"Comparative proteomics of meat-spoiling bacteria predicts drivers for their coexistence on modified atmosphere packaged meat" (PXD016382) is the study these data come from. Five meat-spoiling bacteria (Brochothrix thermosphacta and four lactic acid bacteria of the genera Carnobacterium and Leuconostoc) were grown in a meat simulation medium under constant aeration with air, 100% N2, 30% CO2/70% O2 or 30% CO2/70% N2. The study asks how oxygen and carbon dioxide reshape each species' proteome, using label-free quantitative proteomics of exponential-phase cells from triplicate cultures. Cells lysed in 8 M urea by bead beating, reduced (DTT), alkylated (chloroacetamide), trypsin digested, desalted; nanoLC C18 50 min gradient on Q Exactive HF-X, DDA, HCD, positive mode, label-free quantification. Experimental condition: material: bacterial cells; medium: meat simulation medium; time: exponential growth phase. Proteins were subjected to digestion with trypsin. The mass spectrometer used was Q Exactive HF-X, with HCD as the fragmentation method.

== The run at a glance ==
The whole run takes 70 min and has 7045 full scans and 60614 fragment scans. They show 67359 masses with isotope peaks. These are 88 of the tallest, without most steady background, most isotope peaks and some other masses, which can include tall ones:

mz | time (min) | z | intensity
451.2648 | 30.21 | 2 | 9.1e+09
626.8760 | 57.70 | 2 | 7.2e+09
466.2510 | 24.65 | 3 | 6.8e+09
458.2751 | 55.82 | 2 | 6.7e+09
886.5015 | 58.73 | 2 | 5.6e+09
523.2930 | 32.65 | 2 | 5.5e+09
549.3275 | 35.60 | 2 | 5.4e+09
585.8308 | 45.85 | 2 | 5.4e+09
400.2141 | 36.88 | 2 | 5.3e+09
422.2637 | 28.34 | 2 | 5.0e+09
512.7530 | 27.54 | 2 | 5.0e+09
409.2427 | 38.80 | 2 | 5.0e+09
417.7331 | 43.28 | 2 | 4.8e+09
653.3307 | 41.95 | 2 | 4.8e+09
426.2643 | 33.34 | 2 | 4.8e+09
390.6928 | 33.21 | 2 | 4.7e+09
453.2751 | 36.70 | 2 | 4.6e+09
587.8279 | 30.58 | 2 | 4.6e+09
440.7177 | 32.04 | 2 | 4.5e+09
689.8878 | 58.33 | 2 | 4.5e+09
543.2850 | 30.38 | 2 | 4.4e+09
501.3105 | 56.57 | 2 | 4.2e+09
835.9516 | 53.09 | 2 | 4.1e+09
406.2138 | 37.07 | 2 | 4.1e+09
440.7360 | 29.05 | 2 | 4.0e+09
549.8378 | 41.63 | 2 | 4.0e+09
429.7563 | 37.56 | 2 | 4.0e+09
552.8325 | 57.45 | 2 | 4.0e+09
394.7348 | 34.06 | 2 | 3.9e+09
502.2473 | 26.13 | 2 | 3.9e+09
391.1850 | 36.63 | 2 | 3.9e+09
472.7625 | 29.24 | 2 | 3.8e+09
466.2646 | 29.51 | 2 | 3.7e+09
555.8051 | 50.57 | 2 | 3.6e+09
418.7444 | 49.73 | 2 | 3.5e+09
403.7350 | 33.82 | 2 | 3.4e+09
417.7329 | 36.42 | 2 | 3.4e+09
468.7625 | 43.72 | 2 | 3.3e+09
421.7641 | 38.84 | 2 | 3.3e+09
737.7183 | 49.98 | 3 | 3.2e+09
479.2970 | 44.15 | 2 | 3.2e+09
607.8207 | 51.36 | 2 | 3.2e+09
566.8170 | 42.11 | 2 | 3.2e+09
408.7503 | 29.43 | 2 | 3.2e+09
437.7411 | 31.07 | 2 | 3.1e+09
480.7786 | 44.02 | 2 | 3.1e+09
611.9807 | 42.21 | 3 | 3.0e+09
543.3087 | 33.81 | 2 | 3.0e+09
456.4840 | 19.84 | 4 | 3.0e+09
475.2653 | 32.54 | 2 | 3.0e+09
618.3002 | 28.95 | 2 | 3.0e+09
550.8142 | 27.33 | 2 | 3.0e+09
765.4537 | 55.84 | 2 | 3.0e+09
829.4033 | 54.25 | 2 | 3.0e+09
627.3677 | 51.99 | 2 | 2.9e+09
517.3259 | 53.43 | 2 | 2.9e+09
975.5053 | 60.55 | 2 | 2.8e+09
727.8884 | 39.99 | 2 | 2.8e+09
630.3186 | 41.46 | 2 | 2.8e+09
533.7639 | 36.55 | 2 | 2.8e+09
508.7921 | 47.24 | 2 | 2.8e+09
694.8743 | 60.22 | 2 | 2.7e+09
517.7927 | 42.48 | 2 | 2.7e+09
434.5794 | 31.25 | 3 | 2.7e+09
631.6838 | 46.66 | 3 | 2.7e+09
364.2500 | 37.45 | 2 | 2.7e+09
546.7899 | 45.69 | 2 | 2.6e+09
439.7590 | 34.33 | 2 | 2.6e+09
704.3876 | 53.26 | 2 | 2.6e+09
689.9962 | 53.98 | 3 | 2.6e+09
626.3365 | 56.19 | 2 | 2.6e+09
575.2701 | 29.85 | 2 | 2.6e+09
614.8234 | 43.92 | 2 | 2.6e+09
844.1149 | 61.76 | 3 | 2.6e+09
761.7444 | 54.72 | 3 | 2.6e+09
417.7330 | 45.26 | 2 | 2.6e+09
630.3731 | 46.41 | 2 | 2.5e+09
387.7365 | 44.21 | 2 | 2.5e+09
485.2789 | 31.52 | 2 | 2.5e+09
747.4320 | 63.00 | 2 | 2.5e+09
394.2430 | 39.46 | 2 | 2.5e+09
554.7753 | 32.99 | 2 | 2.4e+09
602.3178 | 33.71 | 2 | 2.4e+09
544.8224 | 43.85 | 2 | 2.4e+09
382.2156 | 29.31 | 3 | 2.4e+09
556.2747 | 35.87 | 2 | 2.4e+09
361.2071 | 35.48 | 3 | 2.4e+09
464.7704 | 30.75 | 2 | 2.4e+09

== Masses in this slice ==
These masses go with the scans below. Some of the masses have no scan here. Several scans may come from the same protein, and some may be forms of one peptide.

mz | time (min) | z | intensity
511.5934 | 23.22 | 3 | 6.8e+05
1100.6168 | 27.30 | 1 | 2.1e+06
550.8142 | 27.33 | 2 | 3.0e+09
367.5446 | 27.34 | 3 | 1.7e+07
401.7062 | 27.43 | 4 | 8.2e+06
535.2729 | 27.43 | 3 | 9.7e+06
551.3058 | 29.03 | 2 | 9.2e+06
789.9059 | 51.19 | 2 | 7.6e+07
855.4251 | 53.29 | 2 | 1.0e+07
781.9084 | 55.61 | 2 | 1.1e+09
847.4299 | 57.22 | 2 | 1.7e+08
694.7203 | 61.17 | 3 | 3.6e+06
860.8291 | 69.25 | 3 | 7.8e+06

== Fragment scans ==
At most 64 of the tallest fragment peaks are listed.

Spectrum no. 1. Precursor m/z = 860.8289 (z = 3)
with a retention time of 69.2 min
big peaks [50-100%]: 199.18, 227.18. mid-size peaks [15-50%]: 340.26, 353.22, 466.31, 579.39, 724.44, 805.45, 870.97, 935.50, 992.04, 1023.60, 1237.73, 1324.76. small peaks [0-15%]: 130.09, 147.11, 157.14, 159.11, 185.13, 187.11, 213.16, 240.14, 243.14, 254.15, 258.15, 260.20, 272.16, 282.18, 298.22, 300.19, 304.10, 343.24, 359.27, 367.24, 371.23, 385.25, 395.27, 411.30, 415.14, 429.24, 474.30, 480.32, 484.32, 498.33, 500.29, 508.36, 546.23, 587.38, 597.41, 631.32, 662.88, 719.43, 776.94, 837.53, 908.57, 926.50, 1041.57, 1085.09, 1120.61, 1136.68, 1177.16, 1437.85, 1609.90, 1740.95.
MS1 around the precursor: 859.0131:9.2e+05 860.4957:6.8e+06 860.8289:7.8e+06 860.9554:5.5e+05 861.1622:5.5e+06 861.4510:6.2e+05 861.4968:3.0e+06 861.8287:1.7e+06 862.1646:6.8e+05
Ions assigned: 147.11: y1; 260.20: y2; 359.27: y3; 474.30: y4; 587.38: y5; 724.44: y6; 837.53: y7; 908.57: y8; 1023.60: y9; 1136.68: y10; 1237.73: y11; 1324.76: y12; 662.88: y12 2+; 1437.85: y13; 719.43: y13 2+; 776.94: y14 2+; 1609.90: y15; 805.45: y15 2+; 1740.95: y16; 870.97: y16 2+; 935.50: y17 2+; 992.04: y18 2+; 1041.57: y19 2+; 1085.09: y20 2+; 1120.61: y21 2+; 1177.16: y22 2+; 227.18: b2; 340.26: b3; 411.30: b4; 498.33: b5; 597.41: b6; 130.09: y1-NH3; 926.50: y17-H2O 2+; 480.32: b5-H2O; 579.39: b6-H2O; 199.18: a2; 157.14: internal-IA-CO; 159.11: internal-SV-CO; 185.13: internal-IA; 187.11: internal-SV; 213.16: internal-VL; 240.14: internal-ASV-H2O; 243.14: internal-LE; 254.15: internal-IAS-H2O; 258.15: internal-ASV; 272.16: internal-IAS; 282.18: internal-SVL-H2O; 298.22: internal-IIA; 300.19: internal-SVL; 304.10: internal-MGD; 371.23: internal-IASV; 385.25: internal-IIAS; 429.24: internal-SVLE
Sequences that fit:
* LIIASVLEMGDLSTIDALHLDVIK selected as M+1, firm, 99%

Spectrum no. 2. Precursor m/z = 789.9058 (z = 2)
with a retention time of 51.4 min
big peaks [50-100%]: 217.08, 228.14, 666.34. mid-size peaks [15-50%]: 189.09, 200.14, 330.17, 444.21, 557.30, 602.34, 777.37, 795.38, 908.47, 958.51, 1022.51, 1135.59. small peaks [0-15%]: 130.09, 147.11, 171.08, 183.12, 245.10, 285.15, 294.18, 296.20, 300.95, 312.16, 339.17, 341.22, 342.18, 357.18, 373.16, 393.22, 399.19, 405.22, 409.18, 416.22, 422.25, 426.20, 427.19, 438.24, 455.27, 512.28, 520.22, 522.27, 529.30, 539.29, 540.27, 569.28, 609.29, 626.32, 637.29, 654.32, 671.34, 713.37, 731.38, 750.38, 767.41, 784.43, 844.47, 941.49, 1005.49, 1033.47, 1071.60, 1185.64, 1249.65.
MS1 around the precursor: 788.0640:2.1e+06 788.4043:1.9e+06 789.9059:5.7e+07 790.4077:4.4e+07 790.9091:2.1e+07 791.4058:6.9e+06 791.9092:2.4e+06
Ions assigned: 147.11: y1; 294.18: y2; 422.25: y3; 569.28: y4; 666.34: y5; 795.38: y6; 908.47: y7; 1022.51: y8; 1135.59: y9; 1249.65: y10; 217.08: b2; 330.17: b3; 444.21: b4; 557.30: b5; 671.34: b6; 784.43: b7; 130.09: y1-NH3; 405.22: y3-NH3; 602.34: y5-CH4SO; 731.38: y6-CH4SO; 777.37: y6-H2O; 844.47: y7-CH4SO; 958.51: y8-CH4SO; 1005.49: y8-NH3; 1071.60: y9-CH4SO; 1185.64: y10-CH4SO; 312.16: b3-H2O; 426.20: b4-H2O; 427.19: b4-NH3; 539.29: b5-H2O; 540.27: b5-NH3; 654.32: b6-NH3; 767.41: b7-NH3; 189.09: a2; 416.22: a4; 529.30: a5; 200.14: internal-LN-CO; 228.14: internal-LN; 245.10: internal-PM(ox); 339.17: internal-ELN-H2O; 341.22: internal-LNL; 342.18: internal-NLN; 357.18: internal-ELN; 373.16: internal-PM(ox)Q; 455.27: internal-LNLN
Sequences that fit:
* SELNLNIEPM(ox)QFK, firm, 99%

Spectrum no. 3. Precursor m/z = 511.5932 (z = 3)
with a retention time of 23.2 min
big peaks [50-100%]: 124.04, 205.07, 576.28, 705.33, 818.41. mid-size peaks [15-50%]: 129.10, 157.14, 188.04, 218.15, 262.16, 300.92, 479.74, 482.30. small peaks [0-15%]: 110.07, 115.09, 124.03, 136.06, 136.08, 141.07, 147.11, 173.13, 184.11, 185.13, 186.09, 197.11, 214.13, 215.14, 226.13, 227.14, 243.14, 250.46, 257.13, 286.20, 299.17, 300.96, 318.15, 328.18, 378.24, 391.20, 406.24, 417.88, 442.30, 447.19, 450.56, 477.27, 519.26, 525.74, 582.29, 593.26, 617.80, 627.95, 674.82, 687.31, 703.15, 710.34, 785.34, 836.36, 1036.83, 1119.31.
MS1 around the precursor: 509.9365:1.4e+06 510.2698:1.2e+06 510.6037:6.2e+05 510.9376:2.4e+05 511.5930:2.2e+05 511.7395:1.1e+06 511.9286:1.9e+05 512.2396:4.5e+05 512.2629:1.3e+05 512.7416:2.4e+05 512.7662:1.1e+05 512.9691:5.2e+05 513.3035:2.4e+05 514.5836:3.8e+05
Ions assigned: 147.11: y1; 218.15: y2; 525.74: y9 2+; 582.29: y10 2+; 617.80: y11 2+; 674.82: y12 2+; 710.34: y13 2+; 185.13: b2; 299.17: b3; 129.10: y1-H2O; 157.14: a2; 110.07: imm H
Sequences that fit:
* LANAIHQAHEDDAK, good, 90%

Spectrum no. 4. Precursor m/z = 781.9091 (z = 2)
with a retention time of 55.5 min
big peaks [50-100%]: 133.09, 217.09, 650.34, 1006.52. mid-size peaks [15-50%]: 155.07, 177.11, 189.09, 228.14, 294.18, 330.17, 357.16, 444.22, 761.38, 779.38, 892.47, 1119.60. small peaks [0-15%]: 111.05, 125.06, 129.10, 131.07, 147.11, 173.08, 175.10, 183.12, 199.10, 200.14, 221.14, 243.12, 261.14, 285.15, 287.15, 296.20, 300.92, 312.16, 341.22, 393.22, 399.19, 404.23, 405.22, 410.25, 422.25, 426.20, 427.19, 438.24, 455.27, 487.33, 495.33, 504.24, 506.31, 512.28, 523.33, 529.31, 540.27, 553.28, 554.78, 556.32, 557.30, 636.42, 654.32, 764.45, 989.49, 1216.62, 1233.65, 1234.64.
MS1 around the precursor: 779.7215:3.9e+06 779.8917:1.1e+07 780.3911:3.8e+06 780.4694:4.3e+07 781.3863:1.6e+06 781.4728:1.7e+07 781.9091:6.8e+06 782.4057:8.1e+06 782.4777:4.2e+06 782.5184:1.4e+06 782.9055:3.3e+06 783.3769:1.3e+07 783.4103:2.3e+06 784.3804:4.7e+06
Compared with scan 2, this peptide measures about 15.99 Da lighter. Recurring here: that scan's b2, b3, b4, b5, y1, y2 and y3. Shifted by that mass: scan 2's y5 to 650.34, y6 to 779.38, y7 to 892.47, y8 to 1006.52, y9 to 1119.60.
Ions assigned: 147.11: y1; 294.18: y2; 422.25: y3; 650.34: y5; 779.38: y6; 892.47: y7; 1006.52: y8; 1119.60: y9; 1233.65: y10; 217.09: b2; 330.17: b3; 444.22: b4; 557.30: b5; 129.10: y1-H2O; 404.23: y3-H2O; 405.22: y3-NH3; 761.38: y6-H2O; 989.49: y8-NH3; 1216.62: y10-NH3; 312.16: b3-H2O; 426.20: b4-H2O; 427.19: b4-NH3; 540.27: b5-NH3; 654.32: b6-NH3; 189.09: a2; 529.31: a5; 200.14: internal-LN-CO; 228.14: internal-LN; 341.22: internal-LNL; 357.16: internal-PMQ; 455.27: internal-LNLN; 504.24: internal-PMQF
Sequences that fit:
* SELNLNIEPMQFK, firm, 99%

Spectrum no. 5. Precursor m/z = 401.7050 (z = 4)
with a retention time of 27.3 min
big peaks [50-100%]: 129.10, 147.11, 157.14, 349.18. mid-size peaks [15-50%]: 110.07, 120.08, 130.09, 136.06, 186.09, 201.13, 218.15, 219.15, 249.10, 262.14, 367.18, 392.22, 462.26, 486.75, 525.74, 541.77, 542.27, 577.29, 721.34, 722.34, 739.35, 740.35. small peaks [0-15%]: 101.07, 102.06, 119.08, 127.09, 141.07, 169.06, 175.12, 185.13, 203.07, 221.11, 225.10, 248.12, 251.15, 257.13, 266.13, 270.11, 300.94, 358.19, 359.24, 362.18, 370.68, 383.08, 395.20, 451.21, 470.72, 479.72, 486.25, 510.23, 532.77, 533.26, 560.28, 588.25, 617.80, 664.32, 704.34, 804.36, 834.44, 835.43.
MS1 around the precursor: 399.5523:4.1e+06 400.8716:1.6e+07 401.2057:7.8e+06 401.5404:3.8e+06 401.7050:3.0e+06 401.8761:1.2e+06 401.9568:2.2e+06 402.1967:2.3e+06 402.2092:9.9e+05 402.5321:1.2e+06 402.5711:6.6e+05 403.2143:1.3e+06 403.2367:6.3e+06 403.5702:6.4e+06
Compared with scan 3, this peptide measures about 71.03 Da heavier. Shared peaks include scan 3's y1, y2, y9 2+ and y11 2+.
Ions assigned: 147.11: y1; 218.15: y2; 525.74: y9 2+; 617.80: y11 2+; 185.13: b2; 129.10: y1-H2O; 130.09: y1-NH3; 201.13: y2-NH3; 157.14: a2; 257.13: internal-ANA; 101.07: imm Q; 102.06: imm E; 110.07: imm H
Sequences that fit:
* ALANAIHQAHEDDAK, good, 85%
* something unlisted, speculative, 15%

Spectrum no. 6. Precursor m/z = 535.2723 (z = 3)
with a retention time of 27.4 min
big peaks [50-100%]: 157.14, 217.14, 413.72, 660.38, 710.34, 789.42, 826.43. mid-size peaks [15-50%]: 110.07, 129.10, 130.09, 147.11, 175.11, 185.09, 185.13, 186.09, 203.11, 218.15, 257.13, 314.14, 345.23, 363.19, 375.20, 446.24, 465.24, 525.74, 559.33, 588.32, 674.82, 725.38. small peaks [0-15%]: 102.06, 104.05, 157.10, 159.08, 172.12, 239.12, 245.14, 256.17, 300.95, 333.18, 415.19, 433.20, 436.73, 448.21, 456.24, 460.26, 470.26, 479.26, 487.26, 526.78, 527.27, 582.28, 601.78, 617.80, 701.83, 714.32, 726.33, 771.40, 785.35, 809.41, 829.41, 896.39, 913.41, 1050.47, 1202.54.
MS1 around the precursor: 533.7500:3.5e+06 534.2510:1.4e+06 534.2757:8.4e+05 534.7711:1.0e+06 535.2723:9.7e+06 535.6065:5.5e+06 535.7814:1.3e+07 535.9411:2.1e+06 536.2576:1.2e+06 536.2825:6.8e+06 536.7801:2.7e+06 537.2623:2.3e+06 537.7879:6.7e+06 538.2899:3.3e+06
The same neutral mass as scan 5, in a different charge state and at about the same time. The peaks in common include scan 5's b2, y1, y2, y9 2+ and y11 2+.
Ions assigned: 147.11: y1; 218.15: y2; 333.18: y3; 448.21: y4; 714.32: y6; 785.35: y7; 913.41: y8; 1050.47: y9; 525.74: y9 2+; 582.28: y10 2+; 617.80: y11 2+; 674.82: y12 2+; 710.34: y13 2+; 185.13: b2; 256.17: b3; 129.10: y1-H2O; 130.09: y1-NH3; 896.39: y8-NH3; 701.83: y13-NH3 2+; 157.14: a2; 257.13: internal-ANA; 102.06: imm E; 110.07: imm H
Sequences that fit:
* ALANAIHQAHEDDAK, firm, 99%

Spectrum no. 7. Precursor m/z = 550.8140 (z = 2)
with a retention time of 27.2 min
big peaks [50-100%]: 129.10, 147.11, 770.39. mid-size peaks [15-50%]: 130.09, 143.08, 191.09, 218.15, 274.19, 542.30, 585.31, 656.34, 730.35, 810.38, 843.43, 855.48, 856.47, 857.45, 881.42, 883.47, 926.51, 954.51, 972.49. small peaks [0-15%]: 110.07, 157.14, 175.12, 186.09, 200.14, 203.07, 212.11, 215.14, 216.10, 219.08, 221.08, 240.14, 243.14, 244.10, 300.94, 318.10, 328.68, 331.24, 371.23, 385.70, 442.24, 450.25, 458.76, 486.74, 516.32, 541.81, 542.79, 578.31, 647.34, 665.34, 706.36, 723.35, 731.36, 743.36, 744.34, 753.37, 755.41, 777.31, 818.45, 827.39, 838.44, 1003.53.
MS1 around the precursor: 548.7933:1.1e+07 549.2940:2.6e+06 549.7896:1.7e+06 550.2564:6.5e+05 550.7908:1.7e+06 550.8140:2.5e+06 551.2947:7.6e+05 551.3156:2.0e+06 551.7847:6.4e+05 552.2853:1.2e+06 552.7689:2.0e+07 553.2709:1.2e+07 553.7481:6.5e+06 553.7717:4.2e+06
Ions assigned: 147.11: y1; 218.15: y2; 331.24: y3; 516.32: y5; 585.31: b5; 656.34: b6; 328.68: b6 2+; 770.39: b7; 385.70: b7 2+; 883.47: b8; 442.24: b8 2+; 954.51: b9; 129.10: y1-H2O; 130.09: y1-NH3; 200.14: y2-H2O; 926.51: y9-H2O; 753.37: b7-NH3; 855.48: a8; 541.81: precursor-H2O 2+; 542.30: precursor-NH3 2+; 186.09: internal-AN
Sequences that fit:
* RAEVEANLAK, firm, 99%

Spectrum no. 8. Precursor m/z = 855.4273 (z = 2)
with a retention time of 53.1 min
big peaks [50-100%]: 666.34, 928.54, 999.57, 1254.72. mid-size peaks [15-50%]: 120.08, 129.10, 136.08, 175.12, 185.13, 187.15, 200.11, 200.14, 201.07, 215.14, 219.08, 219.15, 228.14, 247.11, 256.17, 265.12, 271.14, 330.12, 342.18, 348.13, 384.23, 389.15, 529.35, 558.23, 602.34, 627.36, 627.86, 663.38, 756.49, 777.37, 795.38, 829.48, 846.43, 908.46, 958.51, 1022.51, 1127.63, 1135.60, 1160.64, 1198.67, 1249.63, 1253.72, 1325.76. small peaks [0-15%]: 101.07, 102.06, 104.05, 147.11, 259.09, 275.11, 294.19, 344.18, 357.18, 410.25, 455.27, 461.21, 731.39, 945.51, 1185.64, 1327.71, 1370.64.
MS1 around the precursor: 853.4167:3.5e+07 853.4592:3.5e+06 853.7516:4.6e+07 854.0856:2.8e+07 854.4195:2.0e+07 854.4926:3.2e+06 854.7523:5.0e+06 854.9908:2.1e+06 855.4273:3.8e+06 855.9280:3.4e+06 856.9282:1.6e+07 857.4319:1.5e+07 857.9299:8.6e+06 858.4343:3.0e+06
Relative to scan 2, this peptide measures about 131.04 Da heavier. Shared peaks include that scan's y1, y2, y5, y6, y7, y8, y9 and y10. Shifted by that mass: that scan's b2 to 348.13 (b3 here), b3 to 461.21 (b4 here).
Ions assigned: 147.11: y1; 294.19: y2; 666.34: y5; 795.38: y6; 908.46: y7; 1022.51: y8; 1135.60: y9; 1249.63: y10; 219.08: b2; 348.13: b3; 461.21: b4; 129.10: y1-H2O; 602.34: y5-CH4SO; 777.37: y6-H2O; 958.51: y8-CH4SO; 1185.64: y10-CH4SO; 201.07: b2-H2O; 330.12: b3-H2O; 558.23: b5-NH3; 846.43: precursor-H2O 2+; 342.18: internal-NLN; 357.18: internal-ELN; 101.07: imm Q; 102.06: imm E; 104.05: imm M; 120.08: imm F
Sequences that fit:
* MSELNLNIEPM(ox)QFK, firm, 99%

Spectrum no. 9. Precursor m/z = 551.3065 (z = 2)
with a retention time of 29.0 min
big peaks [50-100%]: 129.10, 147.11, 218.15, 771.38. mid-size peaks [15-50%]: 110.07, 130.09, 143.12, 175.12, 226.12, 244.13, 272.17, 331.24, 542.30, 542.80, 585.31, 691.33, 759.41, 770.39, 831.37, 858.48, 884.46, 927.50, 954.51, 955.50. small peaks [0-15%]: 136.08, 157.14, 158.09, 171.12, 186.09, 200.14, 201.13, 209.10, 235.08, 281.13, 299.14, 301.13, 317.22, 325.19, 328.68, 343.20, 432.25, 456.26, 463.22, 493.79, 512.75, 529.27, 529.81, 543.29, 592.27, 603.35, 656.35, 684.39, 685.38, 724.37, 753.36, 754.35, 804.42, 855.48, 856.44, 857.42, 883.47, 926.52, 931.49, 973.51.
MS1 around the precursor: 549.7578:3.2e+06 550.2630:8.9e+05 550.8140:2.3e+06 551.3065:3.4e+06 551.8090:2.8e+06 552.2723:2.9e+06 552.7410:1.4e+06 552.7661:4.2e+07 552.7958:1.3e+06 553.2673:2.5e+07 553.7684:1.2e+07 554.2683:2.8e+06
Against scan 7, this peptide measures about 0.99 Da heavier. The peaks in common include that scan's b5, b6, b6 2+, y1, y2 and y3. Shifted by that mass: that scan's b7 to 771.38, b8 to 884.46, b9 to 955.50.
Ions assigned: 147.11: y1; 218.15: y2; 331.24: y3; 456.26: b4; 585.31: b5; 656.35: b6; 328.68: b6 2+; 771.38: b7; 884.46: b8; 955.50: b9; 129.10: y1-H2O; 130.09: y1-NH3; 200.14: y2-H2O; 201.13: y2-NH3; 753.36: b7-H2O; 754.35: b7-NH3; 927.50: a9; 542.30: precursor-H2O 2+
Sequences that fit:
* RAEVEAN(deam)LAK, firm, 99%

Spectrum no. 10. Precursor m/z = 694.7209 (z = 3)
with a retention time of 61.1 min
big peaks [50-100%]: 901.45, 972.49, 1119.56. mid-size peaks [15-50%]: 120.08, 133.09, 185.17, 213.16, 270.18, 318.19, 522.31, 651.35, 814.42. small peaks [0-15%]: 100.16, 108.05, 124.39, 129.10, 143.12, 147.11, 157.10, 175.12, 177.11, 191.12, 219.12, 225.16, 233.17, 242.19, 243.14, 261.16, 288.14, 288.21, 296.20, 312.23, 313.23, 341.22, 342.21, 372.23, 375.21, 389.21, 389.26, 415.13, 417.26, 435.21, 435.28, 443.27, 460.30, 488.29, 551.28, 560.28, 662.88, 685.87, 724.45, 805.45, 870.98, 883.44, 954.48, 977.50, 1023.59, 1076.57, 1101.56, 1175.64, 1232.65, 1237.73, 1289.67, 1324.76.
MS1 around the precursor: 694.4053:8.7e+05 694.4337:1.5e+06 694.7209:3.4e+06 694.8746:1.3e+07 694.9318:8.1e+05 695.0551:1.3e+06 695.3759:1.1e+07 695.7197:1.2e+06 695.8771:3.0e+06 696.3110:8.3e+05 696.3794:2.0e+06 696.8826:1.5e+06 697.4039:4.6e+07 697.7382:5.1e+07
Ions assigned: 147.11: y1; 724.45: y6; 1023.59: y9; 1237.73: y11; 1324.76: y12; 662.88: y12 2+; 805.45: y15 2+; 870.98: y16 2+; 213.16: b2; 342.21: b3; 129.10: y1-H2O; 242.19: y2-H2O; 185.17: a2
Sequences that fit:
* VLEMGDLSTIDALHLDVIK, good, 90%

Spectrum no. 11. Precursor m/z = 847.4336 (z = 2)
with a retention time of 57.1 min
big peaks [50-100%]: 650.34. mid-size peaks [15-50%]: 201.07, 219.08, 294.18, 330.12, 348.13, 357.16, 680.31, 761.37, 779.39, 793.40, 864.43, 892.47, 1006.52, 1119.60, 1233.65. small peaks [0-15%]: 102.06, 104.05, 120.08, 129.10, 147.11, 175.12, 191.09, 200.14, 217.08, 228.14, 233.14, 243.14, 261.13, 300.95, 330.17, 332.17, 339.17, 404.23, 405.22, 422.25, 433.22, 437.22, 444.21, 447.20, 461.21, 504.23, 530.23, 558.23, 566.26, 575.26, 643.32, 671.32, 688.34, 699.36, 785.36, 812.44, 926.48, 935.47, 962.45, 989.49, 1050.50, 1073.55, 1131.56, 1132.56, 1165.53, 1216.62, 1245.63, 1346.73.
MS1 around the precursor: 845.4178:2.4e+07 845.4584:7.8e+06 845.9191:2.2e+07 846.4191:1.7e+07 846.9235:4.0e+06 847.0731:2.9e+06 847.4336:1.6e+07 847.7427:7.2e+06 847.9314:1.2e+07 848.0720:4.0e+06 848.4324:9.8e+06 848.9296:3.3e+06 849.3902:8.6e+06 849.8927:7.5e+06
Compared with scan 8, the neutral mass is about 15.99 Da lighter. Recurring here: that scan's b2, b3, b4, y1 and y2. Shifted by that mass: scan 8's y5 to 650.34, y6 to 779.39, y7 to 892.47, y8 to 1006.52, y9 to 1119.60.
Ions assigned: 147.11: y1; 294.18: y2; 422.25: y3; 650.34: y5; 779.39: y6; 892.47: y7; 1006.52: y8; 1119.60: y9; 1233.65: y10; 1346.73: y11; 219.08: b2; 348.13: b3; 461.21: b4; 575.26: b5; 688.34: b6; 129.10: y1-H2O; 404.23: y3-H2O; 405.22: y3-NH3; 761.37: y6-H2O; 989.49: y8-NH3; 1216.62: y10-NH3; 201.07: b2-H2O; 330.12: b3-H2O; 558.23: b5-NH3; 671.32: b6-NH3; 785.36: b7-NH3; 191.09: a2; 433.22: a4; 200.14: internal-LN-CO; 217.08: internal-SE; 228.14: internal-LN; 243.14: internal-EL; 330.17: internal-SEL; 357.16: internal-PMQ; 444.21: internal-SELN; 504.23: internal-PMQF; 102.06: imm E; 104.05: imm M; 120.08: imm F
Sequences that fit:
* MSELNLNIEPMQFK, firm, 99%

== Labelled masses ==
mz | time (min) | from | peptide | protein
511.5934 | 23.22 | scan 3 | LANAIHQAHEDDAK | Universal stress protein (A0A9Q3XTN2)
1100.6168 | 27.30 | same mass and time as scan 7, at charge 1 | RAEVEANLAK | Universal stress protein (A0A9Q3XTN2)
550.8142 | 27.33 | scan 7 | RAEVEANLAK | Universal stress protein (A0A9Q3XTN2)
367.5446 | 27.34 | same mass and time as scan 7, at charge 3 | RAEVEANLAK | Universal stress protein (A0A9Q3XTN2)
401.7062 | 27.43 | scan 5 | ALANAIHQAHEDDAK | Universal stress protein (A0A9Q3XTN2)
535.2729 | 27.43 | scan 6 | ALANAIHQAHEDDAK | Universal stress protein (A0A9Q3XTN2)
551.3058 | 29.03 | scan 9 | RAEVEAN(deam)LAK | Universal stress protein (A0A9Q3XTN2)
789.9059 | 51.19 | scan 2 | SELNLNIEPM(ox)QFK | Universal stress protein (A0A9Q3XTN2)
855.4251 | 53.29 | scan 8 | MSELNLNIEPM(ox)QFK | Universal stress protein (A0A9Q3XTN2)
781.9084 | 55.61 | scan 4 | SELNLNIEPMQFK | Universal stress protein (A0A9Q3XTN2)
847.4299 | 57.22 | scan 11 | MSELNLNIEPMQFK | Universal stress protein (A0A9Q3XTN2)
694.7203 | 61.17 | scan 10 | VLEMGDLSTIDALHLDVIK | Universal stress protein (A0A9Q3XTN2)
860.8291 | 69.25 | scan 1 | LIIASVLEMGDLSTIDALHLDVIK selected as M+1 | Universal stress protein (A0A9Q3XTN2)

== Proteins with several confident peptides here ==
- Scans 1, 2, 3, 4, 5, 6, 7, 8, 9, 10 and 11: 7 peptides of Universal stress protein (C122C_0770, A0A9Q3XTN2). These scans cover residues 1-14, 29-67 and 70-79 of its 155 residues.